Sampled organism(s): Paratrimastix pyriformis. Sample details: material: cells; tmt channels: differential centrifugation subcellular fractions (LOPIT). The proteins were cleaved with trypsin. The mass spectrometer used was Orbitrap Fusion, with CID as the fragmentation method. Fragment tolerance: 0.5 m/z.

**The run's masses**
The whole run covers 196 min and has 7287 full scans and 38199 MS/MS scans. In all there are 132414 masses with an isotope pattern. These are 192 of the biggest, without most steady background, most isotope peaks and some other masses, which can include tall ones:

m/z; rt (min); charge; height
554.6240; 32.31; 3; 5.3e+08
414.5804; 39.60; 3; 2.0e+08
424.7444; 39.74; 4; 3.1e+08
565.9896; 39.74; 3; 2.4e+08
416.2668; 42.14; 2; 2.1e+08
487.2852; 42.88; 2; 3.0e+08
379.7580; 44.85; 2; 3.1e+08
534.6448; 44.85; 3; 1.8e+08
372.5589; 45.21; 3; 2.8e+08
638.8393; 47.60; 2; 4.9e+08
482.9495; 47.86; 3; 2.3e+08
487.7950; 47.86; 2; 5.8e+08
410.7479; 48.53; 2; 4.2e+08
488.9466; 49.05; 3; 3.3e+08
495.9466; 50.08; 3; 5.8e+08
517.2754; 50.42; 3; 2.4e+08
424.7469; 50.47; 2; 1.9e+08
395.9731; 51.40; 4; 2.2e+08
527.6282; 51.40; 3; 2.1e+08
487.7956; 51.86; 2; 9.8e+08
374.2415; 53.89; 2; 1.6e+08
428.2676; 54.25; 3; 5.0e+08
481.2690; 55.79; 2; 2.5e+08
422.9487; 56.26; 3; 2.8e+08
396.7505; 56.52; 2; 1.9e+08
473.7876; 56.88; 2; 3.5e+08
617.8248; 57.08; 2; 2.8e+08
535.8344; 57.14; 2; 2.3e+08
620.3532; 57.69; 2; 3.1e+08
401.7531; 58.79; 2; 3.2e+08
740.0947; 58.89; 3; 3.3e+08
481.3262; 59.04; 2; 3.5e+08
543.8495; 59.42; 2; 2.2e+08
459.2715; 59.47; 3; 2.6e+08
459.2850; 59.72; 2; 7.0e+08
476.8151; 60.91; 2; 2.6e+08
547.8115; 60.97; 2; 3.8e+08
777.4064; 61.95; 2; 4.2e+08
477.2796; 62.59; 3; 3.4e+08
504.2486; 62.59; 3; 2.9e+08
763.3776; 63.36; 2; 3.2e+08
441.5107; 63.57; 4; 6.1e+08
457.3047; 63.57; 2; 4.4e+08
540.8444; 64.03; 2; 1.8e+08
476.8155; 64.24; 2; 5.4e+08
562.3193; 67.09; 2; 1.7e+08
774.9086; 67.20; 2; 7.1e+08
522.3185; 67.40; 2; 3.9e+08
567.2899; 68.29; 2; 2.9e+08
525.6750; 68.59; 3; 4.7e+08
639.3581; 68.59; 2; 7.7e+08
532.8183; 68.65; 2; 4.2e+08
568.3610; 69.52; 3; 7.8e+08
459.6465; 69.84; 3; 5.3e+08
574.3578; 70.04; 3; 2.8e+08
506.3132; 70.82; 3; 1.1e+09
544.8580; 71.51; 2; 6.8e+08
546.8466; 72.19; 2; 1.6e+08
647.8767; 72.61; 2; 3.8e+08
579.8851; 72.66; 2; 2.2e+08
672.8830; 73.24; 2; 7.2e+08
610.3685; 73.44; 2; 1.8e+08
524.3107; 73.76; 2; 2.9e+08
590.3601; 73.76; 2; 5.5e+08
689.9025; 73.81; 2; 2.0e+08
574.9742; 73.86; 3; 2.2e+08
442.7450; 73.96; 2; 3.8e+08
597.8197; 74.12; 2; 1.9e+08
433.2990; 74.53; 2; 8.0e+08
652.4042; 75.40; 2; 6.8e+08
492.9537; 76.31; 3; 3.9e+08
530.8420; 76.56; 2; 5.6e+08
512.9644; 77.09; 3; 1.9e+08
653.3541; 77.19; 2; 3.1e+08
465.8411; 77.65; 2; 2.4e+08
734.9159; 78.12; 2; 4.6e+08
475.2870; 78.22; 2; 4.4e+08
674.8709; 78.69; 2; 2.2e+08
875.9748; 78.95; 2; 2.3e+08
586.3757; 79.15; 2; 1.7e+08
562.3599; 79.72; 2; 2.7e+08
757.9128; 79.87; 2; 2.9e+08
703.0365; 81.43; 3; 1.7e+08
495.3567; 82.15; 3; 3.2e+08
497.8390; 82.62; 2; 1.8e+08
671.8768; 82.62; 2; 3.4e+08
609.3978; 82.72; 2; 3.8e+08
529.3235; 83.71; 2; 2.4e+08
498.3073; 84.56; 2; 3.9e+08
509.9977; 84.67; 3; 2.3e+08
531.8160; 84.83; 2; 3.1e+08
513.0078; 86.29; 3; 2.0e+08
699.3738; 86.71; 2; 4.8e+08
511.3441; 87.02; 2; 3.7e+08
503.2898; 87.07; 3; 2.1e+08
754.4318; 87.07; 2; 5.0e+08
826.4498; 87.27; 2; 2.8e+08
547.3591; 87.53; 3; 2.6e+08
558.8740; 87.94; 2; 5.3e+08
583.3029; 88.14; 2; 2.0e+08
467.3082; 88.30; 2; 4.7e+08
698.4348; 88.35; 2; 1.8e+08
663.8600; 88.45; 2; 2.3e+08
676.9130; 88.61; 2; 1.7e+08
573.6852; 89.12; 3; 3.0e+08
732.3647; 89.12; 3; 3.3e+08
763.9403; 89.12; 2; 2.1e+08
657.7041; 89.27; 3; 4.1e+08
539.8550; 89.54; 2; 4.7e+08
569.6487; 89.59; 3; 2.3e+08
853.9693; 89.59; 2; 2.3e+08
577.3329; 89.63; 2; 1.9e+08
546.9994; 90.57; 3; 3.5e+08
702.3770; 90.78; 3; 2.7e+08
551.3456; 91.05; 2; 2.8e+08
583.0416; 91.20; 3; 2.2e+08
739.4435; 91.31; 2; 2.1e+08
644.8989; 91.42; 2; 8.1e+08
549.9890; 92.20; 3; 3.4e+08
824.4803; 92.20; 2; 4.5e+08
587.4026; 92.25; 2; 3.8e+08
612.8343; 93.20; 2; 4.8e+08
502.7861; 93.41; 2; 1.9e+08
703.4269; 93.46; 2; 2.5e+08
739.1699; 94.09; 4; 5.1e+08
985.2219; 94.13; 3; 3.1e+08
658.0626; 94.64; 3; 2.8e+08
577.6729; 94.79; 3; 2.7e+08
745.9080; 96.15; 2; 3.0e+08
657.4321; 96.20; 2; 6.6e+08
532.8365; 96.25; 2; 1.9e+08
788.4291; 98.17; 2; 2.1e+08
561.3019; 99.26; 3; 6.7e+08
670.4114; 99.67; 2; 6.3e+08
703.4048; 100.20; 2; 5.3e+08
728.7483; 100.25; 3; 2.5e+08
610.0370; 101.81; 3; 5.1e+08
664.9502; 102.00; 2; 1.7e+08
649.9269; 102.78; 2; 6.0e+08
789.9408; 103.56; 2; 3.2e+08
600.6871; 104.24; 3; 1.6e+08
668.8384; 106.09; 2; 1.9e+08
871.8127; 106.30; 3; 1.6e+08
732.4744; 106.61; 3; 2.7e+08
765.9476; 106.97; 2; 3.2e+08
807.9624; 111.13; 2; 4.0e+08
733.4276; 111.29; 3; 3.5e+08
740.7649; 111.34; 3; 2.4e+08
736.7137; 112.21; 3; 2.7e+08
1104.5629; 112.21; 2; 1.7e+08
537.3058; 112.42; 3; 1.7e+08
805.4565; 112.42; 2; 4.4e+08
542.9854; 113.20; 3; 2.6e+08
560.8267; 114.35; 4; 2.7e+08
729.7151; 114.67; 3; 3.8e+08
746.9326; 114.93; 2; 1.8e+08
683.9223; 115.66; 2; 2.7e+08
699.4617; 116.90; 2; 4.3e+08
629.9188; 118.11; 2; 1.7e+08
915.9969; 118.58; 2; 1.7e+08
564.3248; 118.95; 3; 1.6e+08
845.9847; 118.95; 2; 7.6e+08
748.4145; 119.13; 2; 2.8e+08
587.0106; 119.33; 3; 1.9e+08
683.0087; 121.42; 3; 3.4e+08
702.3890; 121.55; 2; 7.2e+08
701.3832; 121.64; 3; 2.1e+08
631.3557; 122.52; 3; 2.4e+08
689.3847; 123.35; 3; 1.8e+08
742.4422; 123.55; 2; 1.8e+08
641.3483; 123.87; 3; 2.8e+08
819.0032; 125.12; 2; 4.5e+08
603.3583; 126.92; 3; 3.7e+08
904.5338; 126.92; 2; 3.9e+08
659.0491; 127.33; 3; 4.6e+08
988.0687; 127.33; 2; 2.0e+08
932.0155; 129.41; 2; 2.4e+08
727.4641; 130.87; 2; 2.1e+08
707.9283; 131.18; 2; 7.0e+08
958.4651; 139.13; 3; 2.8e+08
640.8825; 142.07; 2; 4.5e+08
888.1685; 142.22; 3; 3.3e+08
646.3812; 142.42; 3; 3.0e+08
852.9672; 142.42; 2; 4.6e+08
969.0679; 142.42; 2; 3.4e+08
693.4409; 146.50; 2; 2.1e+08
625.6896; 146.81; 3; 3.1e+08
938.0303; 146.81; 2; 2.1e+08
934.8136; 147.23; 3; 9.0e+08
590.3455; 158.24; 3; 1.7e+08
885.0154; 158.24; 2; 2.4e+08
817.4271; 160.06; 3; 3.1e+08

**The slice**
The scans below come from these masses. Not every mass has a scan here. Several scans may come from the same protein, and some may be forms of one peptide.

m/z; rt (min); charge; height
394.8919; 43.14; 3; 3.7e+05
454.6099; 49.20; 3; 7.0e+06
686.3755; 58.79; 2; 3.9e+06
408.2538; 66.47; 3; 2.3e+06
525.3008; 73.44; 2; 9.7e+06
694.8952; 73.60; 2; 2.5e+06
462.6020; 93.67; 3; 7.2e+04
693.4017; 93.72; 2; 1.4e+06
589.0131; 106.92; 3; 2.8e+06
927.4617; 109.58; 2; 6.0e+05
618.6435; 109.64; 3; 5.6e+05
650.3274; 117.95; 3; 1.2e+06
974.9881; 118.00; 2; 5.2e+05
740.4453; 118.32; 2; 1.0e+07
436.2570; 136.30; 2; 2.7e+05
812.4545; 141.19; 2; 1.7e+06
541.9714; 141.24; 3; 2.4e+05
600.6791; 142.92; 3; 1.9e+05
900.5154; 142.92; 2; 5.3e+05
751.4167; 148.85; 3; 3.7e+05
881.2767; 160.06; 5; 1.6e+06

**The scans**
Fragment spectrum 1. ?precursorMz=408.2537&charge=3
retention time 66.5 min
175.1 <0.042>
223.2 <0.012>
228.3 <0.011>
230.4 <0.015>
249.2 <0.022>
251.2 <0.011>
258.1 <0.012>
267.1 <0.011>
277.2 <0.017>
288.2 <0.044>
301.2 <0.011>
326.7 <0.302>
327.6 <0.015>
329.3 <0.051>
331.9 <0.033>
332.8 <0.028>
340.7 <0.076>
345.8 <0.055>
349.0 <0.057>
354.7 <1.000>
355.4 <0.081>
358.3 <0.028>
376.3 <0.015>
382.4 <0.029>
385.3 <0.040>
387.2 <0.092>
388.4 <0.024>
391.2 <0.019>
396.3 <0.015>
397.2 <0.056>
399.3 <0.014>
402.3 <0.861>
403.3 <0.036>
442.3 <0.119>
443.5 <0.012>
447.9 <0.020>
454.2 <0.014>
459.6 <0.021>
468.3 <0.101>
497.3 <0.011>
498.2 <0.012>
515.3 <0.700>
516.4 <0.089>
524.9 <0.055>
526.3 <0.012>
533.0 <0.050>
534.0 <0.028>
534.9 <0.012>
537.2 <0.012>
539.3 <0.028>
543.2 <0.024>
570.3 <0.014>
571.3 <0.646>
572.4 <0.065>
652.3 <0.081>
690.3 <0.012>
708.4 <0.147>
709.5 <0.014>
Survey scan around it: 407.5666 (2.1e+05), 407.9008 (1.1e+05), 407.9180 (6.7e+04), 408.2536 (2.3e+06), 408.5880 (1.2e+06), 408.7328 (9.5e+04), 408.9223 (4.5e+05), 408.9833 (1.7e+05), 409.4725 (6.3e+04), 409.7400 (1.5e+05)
Candidate: [+229.1629]-VIEHINLR - high
Matched peaks:
* 175.1 = y_1
* 288.2 = y_2
* 326.7 = y_5 2+
* 329.3 = b_1
* 354.7 = b_4 2+
* 402.3 = y_3
* 403.3 = y_3 iso1
* 442.3 = b_2
* 443.5 = b_2 iso1
* 468.3 = b_6 2+
* 515.3 = y_4
* 516.4 = y_4 iso1
* 524.9 = b_7 2+
* 571.3 = b_3
* 572.4 = b_3 iso1
* 652.3 = y_5
* 708.4 = b_4
* 709.5 = b_4 iso1

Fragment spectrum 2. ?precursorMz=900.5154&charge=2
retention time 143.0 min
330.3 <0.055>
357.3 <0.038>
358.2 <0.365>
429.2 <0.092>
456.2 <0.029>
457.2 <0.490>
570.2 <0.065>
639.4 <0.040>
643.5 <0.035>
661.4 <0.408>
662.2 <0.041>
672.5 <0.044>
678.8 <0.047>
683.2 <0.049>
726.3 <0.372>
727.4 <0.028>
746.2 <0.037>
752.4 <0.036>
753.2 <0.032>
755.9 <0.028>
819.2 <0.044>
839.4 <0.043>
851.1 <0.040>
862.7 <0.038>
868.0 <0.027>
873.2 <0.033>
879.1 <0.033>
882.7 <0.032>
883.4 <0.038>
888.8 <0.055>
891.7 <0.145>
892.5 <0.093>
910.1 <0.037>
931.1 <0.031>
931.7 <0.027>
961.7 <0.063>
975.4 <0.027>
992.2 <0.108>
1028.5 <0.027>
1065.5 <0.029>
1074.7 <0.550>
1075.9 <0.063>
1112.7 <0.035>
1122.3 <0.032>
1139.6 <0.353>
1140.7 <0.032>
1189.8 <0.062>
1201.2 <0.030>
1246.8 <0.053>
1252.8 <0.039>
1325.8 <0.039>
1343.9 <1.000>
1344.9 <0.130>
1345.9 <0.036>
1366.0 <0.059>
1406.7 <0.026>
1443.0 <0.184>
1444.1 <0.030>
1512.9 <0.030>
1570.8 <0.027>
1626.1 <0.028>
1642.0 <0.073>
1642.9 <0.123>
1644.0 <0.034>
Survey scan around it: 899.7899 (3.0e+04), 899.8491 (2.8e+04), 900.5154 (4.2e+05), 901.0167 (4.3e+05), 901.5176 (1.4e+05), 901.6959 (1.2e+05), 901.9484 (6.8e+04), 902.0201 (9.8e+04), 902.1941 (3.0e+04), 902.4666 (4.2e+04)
Candidate: [+229.1629]-QVPGDLANDILFLR - high
Matched peaks:
* 330.3 = a_1
* 358.2 = b_1
* 429.2 = a_2
* 457.2 = b_2
* 643.5 = y_5-H2O
* 661.4 = y_5
* 672.5 = y_12 2+
* 726.3 = b_5
* 727.4 = b_5 iso1
* 839.4 = b_6
* 882.7 = a_7
* 891.7 = precursor-H2O 2+
* 961.7 = y_8
* 1074.7 = y_9
* 1075.9 = y_9 iso1
* 1139.6 = b_9
* 1140.7 = b_9 iso1
* 1189.8 = y_10
* 1246.8 = y_11
* 1252.8 = b_10
* 1325.8 = y_12-H2O
* 1343.9 = y_12
* 1344.9 = y_12 iso1
* 1366.0 = b_11
* 1443.0 = y_13
* 1444.1 = y_13 iso1
* 1512.9 = b_12
* 1626.1 = b_13

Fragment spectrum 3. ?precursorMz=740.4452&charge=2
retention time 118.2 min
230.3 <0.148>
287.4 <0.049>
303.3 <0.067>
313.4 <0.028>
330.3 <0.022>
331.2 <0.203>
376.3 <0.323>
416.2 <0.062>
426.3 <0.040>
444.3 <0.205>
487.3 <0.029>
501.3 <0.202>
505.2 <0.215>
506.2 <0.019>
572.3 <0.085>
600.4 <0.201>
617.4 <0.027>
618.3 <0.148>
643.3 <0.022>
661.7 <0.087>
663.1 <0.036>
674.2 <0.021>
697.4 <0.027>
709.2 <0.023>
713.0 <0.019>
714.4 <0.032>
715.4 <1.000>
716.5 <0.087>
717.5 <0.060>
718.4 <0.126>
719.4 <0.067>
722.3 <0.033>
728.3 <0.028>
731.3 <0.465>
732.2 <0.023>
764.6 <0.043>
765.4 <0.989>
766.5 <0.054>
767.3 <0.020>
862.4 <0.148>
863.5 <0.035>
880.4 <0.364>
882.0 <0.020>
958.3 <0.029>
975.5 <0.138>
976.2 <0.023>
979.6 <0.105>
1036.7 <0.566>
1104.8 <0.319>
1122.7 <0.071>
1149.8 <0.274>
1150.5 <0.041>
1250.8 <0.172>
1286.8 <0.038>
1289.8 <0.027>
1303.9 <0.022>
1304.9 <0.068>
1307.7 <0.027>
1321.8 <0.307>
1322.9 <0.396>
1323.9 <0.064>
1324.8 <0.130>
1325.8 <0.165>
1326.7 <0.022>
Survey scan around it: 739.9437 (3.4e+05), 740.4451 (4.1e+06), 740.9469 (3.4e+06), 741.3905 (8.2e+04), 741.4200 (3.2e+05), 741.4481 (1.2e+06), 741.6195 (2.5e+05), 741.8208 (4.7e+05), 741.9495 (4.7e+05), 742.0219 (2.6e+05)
Candidate: [+229.1629]-TIGVDFLEK[+229.1629] - high
Matched peaks:
* 303.3 = a_1
* 331.2 = b_1
* 376.3 = y_1
* 416.2 = a_2
* 426.3 = b_2-H2O
* 444.3 = b_2
* 487.3 = y_2-H2O
* 501.3 = b_3
* 505.2 = y_2
* 506.2 = y_2 iso1
* 572.3 = a_4
* 600.4 = b_4
* 618.3 = y_3
* 697.4 = b_5-H2O
* 715.4 = b_5
* 716.5 = b_5 iso1
* 731.3 = precursor-H2O 2+
* 765.4 = y_4
* 766.5 = y_4 iso1
* 862.4 = b_6
* 880.4 = y_5
* 975.5 = b_7
* 979.6 = y_6
* 1036.7 = y_7
* 1104.8 = b_8
* 1149.8 = y_8

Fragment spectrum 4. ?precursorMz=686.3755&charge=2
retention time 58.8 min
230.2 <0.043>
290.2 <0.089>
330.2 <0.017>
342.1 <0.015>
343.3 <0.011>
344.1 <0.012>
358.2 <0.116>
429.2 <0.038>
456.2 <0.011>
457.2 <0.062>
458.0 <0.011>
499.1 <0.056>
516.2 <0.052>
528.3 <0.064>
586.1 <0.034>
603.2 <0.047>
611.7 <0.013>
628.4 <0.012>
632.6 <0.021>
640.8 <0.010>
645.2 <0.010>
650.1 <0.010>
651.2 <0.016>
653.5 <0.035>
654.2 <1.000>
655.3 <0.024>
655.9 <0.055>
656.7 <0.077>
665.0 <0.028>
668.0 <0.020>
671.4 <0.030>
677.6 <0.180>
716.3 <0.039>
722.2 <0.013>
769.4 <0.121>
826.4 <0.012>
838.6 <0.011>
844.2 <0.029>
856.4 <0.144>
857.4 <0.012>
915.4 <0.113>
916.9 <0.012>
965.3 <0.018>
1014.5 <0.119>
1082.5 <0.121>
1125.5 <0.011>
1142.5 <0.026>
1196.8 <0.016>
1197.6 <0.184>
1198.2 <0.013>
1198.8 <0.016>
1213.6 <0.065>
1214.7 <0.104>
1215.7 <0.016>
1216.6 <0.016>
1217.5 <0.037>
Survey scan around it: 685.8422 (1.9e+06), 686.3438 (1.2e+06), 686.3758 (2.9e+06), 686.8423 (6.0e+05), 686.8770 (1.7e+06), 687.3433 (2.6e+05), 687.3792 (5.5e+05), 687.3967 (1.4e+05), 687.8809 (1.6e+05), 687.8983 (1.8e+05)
Candidate: [+229.1629]-QVAQLSPEDR - high
Matched peaks:
* 290.2 = y_2
* 358.2 = b_1
* 429.2 = a_2
* 457.2 = b_2
* 499.1 = y_4-NH3
* 516.2 = y_4
* 528.3 = b_3
* 586.1 = y_5-NH3
* 603.2 = y_5
* 677.6 = precursor-H2O 2+
* 716.3 = y_6
* 769.4 = b_5
* 844.2 = y_7
* 856.4 = b_6
* 857.4 = b_6 iso1
* 915.4 = y_8
* 1014.5 = y_9
* 1082.5 = b_8
* 1197.6 = b_9

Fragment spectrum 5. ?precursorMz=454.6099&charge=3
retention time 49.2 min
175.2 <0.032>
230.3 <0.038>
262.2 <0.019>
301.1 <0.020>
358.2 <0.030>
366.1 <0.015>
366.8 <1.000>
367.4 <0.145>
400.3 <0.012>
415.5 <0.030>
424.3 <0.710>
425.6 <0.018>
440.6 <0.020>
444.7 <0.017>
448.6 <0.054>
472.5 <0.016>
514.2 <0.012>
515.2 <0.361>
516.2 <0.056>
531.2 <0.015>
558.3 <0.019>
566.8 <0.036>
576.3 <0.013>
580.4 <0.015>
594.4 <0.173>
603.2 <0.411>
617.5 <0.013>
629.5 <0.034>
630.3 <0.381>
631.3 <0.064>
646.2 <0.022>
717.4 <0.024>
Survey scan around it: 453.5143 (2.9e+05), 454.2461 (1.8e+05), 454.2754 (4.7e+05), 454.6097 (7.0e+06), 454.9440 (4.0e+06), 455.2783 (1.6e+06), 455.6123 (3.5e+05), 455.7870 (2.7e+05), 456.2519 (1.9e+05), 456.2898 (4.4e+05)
Candidate: [+229.1629]-TLADEARK[+229.1629] - medium
Matched peaks:
* 366.8 = y_4 2+
* 424.3 = y_5 2+
* 448.6 = precursor-H2O 3+
* 515.2 = b_3
* 603.2 = y_3
* 630.3 = b_4
* 631.3 = b_4 iso1

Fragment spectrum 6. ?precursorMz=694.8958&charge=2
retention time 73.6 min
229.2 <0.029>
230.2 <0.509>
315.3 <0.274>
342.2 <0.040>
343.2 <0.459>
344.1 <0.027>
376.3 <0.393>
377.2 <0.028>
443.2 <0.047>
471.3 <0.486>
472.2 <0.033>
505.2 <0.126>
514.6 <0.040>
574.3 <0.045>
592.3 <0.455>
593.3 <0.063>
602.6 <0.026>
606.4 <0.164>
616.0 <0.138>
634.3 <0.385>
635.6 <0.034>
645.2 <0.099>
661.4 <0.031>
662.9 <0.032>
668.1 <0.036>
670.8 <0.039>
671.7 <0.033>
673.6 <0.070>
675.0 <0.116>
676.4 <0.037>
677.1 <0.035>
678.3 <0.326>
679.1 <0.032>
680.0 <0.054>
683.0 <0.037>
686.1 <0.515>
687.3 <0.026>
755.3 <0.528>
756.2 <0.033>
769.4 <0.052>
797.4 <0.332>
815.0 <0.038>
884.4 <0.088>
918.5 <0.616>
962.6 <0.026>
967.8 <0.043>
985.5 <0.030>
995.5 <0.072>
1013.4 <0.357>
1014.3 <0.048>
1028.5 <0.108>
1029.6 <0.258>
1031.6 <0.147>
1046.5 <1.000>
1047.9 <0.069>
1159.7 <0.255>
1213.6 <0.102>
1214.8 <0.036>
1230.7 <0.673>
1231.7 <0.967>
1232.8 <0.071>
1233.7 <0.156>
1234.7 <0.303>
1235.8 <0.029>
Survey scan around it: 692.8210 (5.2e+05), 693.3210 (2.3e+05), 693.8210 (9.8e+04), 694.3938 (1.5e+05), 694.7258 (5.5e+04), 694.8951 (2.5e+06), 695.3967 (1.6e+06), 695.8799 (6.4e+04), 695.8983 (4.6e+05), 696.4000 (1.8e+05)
Candidate: [+229.1629]-IQYYSEK[+229.1629] - high
Matched peaks:
* 315.3 = a_1
* 343.2 = b_1
* 376.3 = y_1
* 377.2 = y_1 iso1
* 443.2 = a_2
* 471.3 = b_2
* 472.2 = b_2 iso1
* 505.2 = y_2
* 574.3 = y_3-H2O
* 592.3 = y_3
* 593.3 = y_3 iso1
* 606.4 = a_3
* 634.3 = b_3
* 686.1 = precursor-H2O 2+
* 755.3 = y_4
* 756.2 = y_4 iso1
* 769.4 = a_4
* 797.4 = b_4
* 884.4 = b_5
* 918.5 = y_5
* 985.5 = a_6
* 995.5 = b_6-H2O
* 1013.4 = b_6
* 1014.3 = b_6 iso1
* 1028.5 = y_6-H2O
* 1029.6 = y_6-NH3
* 1046.5 = y_6

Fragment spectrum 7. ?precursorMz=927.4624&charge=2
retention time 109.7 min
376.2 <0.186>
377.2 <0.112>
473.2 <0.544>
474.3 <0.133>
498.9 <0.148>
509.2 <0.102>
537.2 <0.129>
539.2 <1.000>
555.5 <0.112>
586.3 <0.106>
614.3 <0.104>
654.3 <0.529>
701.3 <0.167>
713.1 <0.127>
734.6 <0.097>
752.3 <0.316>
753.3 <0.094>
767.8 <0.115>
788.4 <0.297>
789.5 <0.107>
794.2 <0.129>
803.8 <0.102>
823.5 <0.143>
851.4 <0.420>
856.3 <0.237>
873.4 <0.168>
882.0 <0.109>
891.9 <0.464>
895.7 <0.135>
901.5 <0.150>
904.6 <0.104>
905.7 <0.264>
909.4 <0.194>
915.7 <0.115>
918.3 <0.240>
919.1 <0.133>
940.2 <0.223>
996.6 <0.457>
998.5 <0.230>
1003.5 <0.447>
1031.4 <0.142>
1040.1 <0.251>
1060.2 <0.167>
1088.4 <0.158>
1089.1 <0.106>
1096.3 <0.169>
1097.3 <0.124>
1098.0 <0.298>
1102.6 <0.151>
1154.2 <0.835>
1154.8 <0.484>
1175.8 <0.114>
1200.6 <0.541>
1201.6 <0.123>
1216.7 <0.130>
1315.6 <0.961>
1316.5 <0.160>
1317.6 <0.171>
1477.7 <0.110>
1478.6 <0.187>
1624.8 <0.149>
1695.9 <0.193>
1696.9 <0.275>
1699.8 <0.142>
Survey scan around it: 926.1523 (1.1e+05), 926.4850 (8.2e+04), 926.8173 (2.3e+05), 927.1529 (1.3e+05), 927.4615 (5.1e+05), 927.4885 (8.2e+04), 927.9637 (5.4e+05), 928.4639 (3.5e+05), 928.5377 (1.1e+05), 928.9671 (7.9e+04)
Candidate: [+229.1629]-FC[+57.0215]TNVFSDDYK[+229.1629] - high
Matched peaks:
* 376.2 = y_1
* 509.2 = a_2
* 537.2 = b_2
* 539.2 = y_2
* 654.3 = y_3
* 752.3 = b_4
* 753.3 = b_4 iso1
* 851.4 = b_5
* 856.3 = y_5
* 918.3 = precursor-H2O 2+
* 998.5 = b_6
* 1003.5 = y_6
* 1102.6 = y_7
* 1200.6 = b_8
* 1201.6 = b_8 iso1
* 1216.7 = y_8
* 1315.6 = b_9
* 1316.5 = b_9 iso1
* 1317.6 = y_9
* 1477.7 = y_10
* 1478.6 = b_10

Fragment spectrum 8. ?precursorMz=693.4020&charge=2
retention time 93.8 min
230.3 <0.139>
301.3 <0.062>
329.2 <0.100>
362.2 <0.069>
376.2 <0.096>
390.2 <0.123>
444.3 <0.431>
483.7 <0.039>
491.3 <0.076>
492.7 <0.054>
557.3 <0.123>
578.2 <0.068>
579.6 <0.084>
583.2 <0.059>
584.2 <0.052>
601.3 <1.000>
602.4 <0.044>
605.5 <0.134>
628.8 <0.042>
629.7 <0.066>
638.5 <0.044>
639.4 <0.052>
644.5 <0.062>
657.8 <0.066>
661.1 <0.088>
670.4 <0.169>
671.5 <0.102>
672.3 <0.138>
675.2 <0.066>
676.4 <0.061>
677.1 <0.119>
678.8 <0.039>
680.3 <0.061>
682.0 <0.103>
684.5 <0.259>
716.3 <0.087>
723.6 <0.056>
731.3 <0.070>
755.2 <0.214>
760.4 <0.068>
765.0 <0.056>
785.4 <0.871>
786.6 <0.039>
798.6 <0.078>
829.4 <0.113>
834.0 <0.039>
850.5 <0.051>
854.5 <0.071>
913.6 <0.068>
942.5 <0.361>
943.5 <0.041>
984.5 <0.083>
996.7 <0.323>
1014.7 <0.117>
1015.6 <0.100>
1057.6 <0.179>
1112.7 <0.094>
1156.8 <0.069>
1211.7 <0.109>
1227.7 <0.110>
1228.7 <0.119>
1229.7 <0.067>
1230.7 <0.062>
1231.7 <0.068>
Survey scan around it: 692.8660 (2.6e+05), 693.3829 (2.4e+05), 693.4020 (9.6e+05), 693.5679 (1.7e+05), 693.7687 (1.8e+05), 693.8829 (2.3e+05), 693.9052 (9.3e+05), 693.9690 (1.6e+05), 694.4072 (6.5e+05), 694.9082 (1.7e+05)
Candidate: [+229.1629]-VDLIDQAQVR - high
Matched peaks:
* 329.2 = b_1
* 444.3 = b_2
* 557.3 = b_3
* 601.3 = y_5
* 602.4 = y_5 iso1
* 670.4 = b_4
* 684.5 = precursor-H2O 2+
* 716.3 = y_6
* 785.4 = b_5
* 829.4 = y_7
* 913.6 = b_6
* 942.5 = y_8
* 943.5 = y_8 iso1
* 984.5 = b_7
* 1057.6 = y_9
* 1112.7 = b_8
* 1211.7 = b_9

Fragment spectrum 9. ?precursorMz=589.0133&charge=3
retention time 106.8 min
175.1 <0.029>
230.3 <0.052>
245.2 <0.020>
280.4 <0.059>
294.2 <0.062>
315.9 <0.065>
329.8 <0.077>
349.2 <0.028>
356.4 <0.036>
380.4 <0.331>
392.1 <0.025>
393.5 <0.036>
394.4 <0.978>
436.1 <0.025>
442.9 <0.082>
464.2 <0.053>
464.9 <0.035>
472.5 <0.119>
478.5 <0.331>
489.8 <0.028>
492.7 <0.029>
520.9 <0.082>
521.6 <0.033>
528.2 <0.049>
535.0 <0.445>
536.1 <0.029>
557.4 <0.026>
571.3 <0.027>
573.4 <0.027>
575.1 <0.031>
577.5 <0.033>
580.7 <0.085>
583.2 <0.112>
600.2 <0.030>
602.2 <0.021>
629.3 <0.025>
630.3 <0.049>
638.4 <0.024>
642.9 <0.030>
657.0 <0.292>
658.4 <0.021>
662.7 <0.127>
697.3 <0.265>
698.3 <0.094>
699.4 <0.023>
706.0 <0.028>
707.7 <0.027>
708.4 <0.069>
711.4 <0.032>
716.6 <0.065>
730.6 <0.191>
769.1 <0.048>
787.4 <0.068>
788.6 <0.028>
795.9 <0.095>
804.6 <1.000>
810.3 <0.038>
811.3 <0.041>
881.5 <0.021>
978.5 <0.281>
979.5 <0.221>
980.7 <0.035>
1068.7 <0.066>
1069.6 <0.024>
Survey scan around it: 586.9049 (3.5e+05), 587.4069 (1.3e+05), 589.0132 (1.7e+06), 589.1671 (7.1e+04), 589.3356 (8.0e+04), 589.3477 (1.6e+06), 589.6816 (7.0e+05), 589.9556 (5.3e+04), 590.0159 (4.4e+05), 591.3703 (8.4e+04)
Candidate: [+229.1629]-K[+229.1629]AEPALPFFMR - high
Matched peaks:
* 175.1 = y_1
* 349.2 = y_5 2+
* 394.4 = b_3 2+
* 442.9 = b_4 2+
* 478.5 = b_5 2+
* 489.8 = y_8 2+
* 535.0 = b_6 2+
* 580.7 = y_10-H2O 2+
* 600.2 = y_4
* 657.0 = b_8 2+
* 658.4 = b_2
* 697.3 = y_5
* 698.3 = y_5 iso1
* 730.6 = b_9 2+
* 795.9 = b_10 2+
* 881.5 = y_7
* 978.5 = y_8
* 979.5 = y_8 iso1
* 1068.7 = b_6
* 1069.6 = b_6 iso1

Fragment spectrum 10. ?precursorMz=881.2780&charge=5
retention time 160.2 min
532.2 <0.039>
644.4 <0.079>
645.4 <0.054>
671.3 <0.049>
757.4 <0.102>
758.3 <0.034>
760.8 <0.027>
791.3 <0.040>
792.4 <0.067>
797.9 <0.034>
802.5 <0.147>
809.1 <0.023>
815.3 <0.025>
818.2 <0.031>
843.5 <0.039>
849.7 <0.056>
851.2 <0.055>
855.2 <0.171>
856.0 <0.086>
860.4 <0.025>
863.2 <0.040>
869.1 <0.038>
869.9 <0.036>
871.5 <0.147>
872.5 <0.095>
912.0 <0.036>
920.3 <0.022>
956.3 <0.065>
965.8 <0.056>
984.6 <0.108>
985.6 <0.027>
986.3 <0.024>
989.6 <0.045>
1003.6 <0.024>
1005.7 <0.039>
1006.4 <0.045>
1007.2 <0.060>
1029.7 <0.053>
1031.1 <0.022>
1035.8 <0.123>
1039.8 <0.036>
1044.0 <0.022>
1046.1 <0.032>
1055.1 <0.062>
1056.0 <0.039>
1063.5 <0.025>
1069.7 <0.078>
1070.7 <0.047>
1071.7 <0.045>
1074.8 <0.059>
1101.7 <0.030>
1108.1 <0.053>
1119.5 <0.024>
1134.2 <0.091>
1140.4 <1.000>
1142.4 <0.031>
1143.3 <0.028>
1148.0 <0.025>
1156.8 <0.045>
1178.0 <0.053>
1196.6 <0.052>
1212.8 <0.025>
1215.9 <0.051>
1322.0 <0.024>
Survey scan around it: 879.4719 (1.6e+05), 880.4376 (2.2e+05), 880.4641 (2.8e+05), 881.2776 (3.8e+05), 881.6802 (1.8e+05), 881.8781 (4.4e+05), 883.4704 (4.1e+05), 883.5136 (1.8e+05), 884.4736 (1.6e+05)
Candidate: none found

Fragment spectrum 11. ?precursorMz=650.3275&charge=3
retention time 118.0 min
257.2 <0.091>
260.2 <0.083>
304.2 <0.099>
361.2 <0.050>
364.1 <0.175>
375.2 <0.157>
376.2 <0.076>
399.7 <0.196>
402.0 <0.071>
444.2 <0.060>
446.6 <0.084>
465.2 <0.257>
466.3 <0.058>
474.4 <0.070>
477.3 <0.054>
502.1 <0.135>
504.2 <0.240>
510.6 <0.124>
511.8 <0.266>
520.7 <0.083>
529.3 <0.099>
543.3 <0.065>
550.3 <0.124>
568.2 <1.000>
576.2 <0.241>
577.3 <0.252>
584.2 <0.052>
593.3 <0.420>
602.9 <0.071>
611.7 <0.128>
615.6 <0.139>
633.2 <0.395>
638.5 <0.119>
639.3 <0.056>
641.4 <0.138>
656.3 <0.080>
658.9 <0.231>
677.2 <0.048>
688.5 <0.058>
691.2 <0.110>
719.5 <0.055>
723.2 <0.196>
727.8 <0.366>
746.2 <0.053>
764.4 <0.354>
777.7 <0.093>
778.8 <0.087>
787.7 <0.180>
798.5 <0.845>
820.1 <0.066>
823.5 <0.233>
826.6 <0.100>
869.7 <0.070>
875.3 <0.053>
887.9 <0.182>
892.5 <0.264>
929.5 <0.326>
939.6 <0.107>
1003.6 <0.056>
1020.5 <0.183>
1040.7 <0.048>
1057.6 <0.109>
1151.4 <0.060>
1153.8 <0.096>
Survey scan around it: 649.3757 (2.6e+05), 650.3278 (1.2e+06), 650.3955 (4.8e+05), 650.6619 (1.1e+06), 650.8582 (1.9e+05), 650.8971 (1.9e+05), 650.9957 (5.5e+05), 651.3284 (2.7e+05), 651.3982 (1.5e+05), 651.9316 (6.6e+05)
Candidate: [+229.1629]-LAELAAMQQMEEAER - high
Matched peaks:
* 304.2 = y_2
* 375.2 = y_3
* 446.6 = y_7 2+
* 465.2 = b_7 2+
* 504.2 = y_4
* 510.6 = y_8 2+
* 529.3 = b_8 2+
* 543.3 = b_3
* 576.2 = y_9 2+
* 593.3 = b_9 2+
* 602.9 = y_10-H2O 2+
* 611.7 = y_10 2+
* 633.2 = y_5
* 638.5 = b_4-H2O or y_11-H2O 2+
* 656.3 = b_4
* 658.9 = b_10 2+
* 723.2 = b_11 2+
* 727.8 = b_5
* 746.2 = y_6-H2O
* 764.4 = y_6
* 798.5 = b_6
* 823.5 = b_13 2+
* 875.3 = y_7-NH3
* 887.9 = b_14 2+
* 892.5 = y_7
* 929.5 = b_7
* 1020.5 = y_8
* 1057.6 = b_8
* 1151.4 = y_9

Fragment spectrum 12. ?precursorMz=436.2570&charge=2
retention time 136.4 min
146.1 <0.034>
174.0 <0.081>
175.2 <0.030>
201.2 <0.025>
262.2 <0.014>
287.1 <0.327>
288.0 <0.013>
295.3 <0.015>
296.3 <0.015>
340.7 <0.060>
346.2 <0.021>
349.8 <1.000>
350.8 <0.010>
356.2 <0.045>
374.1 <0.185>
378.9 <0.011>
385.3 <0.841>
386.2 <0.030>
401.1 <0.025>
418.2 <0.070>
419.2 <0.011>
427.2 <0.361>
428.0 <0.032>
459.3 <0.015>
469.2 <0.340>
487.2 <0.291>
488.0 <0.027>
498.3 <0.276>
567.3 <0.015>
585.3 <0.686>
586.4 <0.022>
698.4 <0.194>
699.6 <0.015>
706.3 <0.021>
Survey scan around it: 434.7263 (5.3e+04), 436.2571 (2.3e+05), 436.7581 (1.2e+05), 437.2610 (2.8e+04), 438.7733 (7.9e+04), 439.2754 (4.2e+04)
Candidate: [+42.0106]-MLSLPIR - high
Matched peaks:
* 146.1 = a_1
* 174.0 = b_1
* 287.1 = b_2
* 346.2 = a_3
* 349.8 = y_6 2+
* 356.2 = b_3-H2O
* 374.1 = b_3
* 385.3 = y_3
* 386.2 = y_3 iso1
* 427.2 = precursor-H2O 2+
* 469.2 = b_4-H2O
* 487.2 = b_4
* 488.0 = b_4 iso1
* 498.3 = y_4
* 585.3 = y_5
* 586.4 = y_5 iso1
* 698.4 = y_6

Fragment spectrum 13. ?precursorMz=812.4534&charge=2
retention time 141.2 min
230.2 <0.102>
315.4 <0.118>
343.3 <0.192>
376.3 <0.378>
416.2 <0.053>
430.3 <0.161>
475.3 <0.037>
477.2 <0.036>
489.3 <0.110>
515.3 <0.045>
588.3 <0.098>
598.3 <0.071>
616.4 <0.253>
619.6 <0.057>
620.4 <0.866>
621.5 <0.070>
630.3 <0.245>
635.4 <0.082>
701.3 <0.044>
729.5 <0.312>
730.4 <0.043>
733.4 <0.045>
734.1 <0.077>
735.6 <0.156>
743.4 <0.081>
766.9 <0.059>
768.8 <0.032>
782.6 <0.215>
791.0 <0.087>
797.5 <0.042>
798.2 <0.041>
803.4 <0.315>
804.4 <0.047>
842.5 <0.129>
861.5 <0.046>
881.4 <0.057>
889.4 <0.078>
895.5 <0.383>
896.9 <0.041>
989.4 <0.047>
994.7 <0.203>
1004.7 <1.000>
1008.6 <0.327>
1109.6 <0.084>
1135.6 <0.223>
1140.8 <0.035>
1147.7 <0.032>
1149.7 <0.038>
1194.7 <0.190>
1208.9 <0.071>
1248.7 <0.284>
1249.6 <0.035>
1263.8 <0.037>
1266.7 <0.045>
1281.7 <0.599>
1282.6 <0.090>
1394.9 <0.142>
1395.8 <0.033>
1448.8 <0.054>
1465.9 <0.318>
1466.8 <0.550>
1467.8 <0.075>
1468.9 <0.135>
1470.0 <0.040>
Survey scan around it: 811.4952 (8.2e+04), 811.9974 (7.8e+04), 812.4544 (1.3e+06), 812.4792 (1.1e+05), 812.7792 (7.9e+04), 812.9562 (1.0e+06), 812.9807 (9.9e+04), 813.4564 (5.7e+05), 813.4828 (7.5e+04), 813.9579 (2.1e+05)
Candidate: [+229.1629]-ISWLC[+57.0215]DMIK[+229.1629] - high
Matched peaks:
* 315.4 = a_1
* 343.3 = b_1
* 376.3 = y_1
* 430.3 = b_2
* 489.3 = y_2
* 588.3 = a_3
* 616.4 = b_3
* 620.4 = y_3
* 621.5 = y_3 iso1
* 729.5 = b_4
* 730.4 = b_4 iso1
* 735.6 = y_4
* 803.4 = precursor-H2O 2+
* 861.5 = a_5
* 889.4 = b_5
* 895.5 = y_5
* 1004.7 = b_6
* 1008.6 = y_6
* 1135.6 = b_7
* 1194.7 = y_7
* 1248.7 = b_8
* 1249.6 = b_8 iso1
* 1263.8 = y_8-H2O
* 1281.7 = y_8
* 1282.6 = y_8 iso1

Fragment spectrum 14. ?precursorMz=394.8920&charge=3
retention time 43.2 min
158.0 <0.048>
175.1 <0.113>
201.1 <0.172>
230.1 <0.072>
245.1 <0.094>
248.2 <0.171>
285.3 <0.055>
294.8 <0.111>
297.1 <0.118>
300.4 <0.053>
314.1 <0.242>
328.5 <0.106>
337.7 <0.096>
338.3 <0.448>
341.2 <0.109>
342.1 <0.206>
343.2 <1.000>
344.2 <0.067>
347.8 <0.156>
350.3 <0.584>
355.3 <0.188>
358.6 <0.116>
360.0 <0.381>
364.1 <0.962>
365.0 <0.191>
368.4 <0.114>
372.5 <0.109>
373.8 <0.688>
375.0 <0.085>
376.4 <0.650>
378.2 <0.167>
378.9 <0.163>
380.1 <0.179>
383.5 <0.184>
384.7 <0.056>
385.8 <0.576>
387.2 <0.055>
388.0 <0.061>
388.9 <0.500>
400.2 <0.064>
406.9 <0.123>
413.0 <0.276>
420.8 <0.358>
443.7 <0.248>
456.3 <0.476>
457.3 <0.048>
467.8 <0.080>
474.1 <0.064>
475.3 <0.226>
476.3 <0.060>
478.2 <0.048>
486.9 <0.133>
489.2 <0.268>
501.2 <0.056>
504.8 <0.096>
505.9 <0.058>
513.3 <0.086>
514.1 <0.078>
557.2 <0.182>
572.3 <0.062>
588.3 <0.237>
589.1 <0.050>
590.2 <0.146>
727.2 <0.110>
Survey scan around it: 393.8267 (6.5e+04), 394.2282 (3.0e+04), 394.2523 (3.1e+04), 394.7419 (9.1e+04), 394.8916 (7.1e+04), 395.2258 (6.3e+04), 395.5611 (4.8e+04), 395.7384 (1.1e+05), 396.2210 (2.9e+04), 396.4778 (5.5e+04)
Candidate: [+229.1629]-MQTHLPAR - high
Matched peaks:
* 175.1 = y_1
* 297.1 = y_5 2+
* 343.2 = y_3
* 347.8 = y_6 2+
* 364.1 = b_4 2+
* 388.9 = precursor-H2O 3+
* 420.8 = b_5 2+
* 456.3 = y_4
* 457.3 = y_4 iso1
* 489.2 = b_2
* 504.8 = b_7 2+
* 572.3 = b_3-H2O
* 590.2 = b_3
* 727.2 = b_4

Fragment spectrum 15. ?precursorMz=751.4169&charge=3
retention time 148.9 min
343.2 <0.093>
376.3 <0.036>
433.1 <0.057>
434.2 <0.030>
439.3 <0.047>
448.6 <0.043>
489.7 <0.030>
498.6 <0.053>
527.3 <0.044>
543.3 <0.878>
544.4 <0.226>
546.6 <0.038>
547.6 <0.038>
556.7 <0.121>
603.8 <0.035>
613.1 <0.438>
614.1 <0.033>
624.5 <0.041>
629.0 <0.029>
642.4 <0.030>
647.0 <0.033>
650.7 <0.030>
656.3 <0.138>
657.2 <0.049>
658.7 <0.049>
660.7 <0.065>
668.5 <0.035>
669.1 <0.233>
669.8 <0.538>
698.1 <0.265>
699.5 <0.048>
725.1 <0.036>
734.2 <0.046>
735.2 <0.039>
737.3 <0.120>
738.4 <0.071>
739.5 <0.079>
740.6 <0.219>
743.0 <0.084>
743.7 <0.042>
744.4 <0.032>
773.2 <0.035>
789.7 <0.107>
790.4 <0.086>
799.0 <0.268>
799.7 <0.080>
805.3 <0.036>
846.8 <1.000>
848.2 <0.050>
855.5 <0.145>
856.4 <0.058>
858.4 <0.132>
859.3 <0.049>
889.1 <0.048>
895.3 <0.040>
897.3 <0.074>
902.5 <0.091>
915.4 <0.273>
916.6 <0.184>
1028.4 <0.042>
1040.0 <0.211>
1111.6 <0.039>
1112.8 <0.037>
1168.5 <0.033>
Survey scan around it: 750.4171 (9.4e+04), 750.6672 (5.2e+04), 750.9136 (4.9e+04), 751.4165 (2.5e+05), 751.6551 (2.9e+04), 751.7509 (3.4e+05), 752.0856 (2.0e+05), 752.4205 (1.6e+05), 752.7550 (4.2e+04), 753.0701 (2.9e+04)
Candidate: [+229.1629]-IPSPISATDLLGDSLPDGVR - high
Matched peaks:
* 343.2 = b_1
* 527.3 = b_3
* 543.3 = y_5
* 544.4 = y_5 iso1
* 613.1 = b_10 2+
* 624.5 = b_4
* 629.0 = y_12 2+
* 656.3 = y_6
* 657.2 = y_6 iso1
* 669.8 = b_11 2+
* 698.1 = b_12 2+
* 737.3 = b_5
* 738.4 = b_5 iso1
* 790.4 = b_14-H2O 2+ or b_14-NH3 2+
* 799.0 = b_14 2+
* 846.8 = b_15-H2O 2+
* 855.5 = b_15 2+
* 858.4 = y_8
* 859.3 = y_8 iso1
* 897.3 = y_9-H2O
* 915.4 = y_9
* 916.6 = y_9 iso1
* 1028.4 = y_10
* 1040.0 = b_19 2+
* 1111.6 = b_9

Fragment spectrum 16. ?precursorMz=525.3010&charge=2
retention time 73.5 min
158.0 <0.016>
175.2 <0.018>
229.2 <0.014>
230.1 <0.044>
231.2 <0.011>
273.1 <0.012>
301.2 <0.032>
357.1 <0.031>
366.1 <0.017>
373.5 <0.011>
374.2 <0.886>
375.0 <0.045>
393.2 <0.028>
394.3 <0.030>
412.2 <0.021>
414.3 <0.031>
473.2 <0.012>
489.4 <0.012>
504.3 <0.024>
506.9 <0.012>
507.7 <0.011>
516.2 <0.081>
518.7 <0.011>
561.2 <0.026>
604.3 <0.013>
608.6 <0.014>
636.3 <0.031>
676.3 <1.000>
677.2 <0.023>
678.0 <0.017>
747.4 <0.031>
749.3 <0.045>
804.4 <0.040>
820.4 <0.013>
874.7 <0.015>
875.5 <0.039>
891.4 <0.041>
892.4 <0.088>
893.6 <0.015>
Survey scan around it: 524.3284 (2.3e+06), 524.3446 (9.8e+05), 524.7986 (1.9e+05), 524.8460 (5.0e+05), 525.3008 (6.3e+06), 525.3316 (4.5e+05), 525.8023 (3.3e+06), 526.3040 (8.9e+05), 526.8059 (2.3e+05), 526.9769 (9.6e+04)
Candidate: [+229.1629]-ALFDAGAR - fairly high
Matched peaks:
* 301.2 = b_1
* 357.1 = y_4-NH3
* 374.2 = y_4
* 375.0 = y_4 iso1
* 414.3 = b_2
* 516.2 = precursor-H2O 2+
* 561.2 = b_3
* 636.3 = y_6
* 676.3 = b_4
* 677.2 = b_4 iso1
* 747.4 = b_5
* 749.3 = y_7
* 804.4 = b_6
* 875.5 = b_7

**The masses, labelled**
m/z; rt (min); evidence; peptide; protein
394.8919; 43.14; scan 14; [+229.1629]-MQTHLPAR; Separase (A0ABQ8UCN3)
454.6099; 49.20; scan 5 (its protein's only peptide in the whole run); [+229.1629]-TLADEARK[+229.1629] (uncertain); RRM domain-containing protein (A0ABQ8UGX7), if the peptide is right (rests on one peptide)
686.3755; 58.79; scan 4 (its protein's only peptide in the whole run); [+229.1629]-QVAQLSPEDR; protein-tyrosine-phosphatase (A0ABQ8UYB5) (rests on one peptide)
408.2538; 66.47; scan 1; [+229.1629]-VIEHINLR; Multidrug resistance-associated protein (A0ABQ8U8I9)
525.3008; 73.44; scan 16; [+229.1629]-ALFDAGAR; Hydrogenase maturase HydE (M4QSW6)
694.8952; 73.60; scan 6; [+229.1629]-IQYYSEK[+229.1629]; Multidrug resistance-associated protein (A0ABQ8U8I9)
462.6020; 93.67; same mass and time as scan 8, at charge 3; [+229.1629]-VDLIDQAQVR; Ras-related protein Rab-23 (A0ABQ8UZG0)
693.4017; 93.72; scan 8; [+229.1629]-VDLIDQAQVR; Ras-related protein Rab-23 (A0ABQ8UZG0)
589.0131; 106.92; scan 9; [+229.1629]-K[+229.1629]AEPALPFFMR; Hydrogenase maturase HydE (M4QSW6)
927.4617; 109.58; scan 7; [+229.1629]-FC[+57.0215]TNVFSDDYK[+229.1629]; Ras-related protein Rab-23 (A0ABQ8UZG0)
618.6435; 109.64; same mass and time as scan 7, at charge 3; [+229.1629]-FC[+57.0215]TNVFSDDYK[+229.1629]; Ras-related protein Rab-23 (A0ABQ8UZG0)
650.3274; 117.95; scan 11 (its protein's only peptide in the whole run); [+229.1629]-LAELAAMQQMEEAER; Flagellar radial spoke protein 3 (A0ABQ8UPC0) (rests on one peptide)
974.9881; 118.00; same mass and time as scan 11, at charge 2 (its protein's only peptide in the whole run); [+229.1629]-LAELAAMQQMEEAER; Flagellar radial spoke protein 3 (A0ABQ8UPC0) (rests on one peptide)
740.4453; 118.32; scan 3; [+229.1629]-TIGVDFLEK[+229.1629]; Ras-related protein Rab-23 (A0ABQ8UZG0)
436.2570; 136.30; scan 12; [+42.0106]-MLSLPIR; Hydrogenase maturase HydE (M4QSW6)
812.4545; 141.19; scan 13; [+229.1629]-ISWLC[+57.0215]DMIK[+229.1629]; Hydrogenase maturase HydE (M4QSW6)
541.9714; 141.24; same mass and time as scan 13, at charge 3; [+229.1629]-ISWLC[+57.0215]DMIK[+229.1629]; Hydrogenase maturase HydE (M4QSW6)
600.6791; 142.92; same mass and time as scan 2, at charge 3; [+229.1629]-QVPGDLANDILFLR; Hydrogenase maturase HydE (M4QSW6)
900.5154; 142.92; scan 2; [+229.1629]-QVPGDLANDILFLR; Hydrogenase maturase HydE (M4QSW6)
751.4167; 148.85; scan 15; [+229.1629]-IPSPISATDLLGDSLPDGVR; Separase (A0ABQ8UCN3)
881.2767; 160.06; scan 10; no label; -

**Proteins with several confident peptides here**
- Scans 1 and 6: 2 peptides of Multidrug resistance-associated protein (PAPYR_10083, A0ABQ8U8I9). These scans cover residues 251-257 and 395-402 of its 530 residues.
- Scans 2, 9, 12, 13 and 16: 5 peptides of Hydrogenase maturase HydE (PAPYR_4383, M4QSW6). These scans cover residues 1-7, 24-34, 174-182, 208-215 and 267-280 of its 458 residues.
- Scans 3, 7 and 8: 3 peptides of Ras-related protein Rab-23 (PAPYR_172, A0ABQ8UZG0). These scans cover residues 31-41, 43-51 and 127-136 of its 246 residues.
- Scans 14 and 15: 2 peptides of Separase (PAPYR_9945, A0ABQ8UCN3). These scans cover residues 3118-3137 and 3772-3779 of its 4186 residues.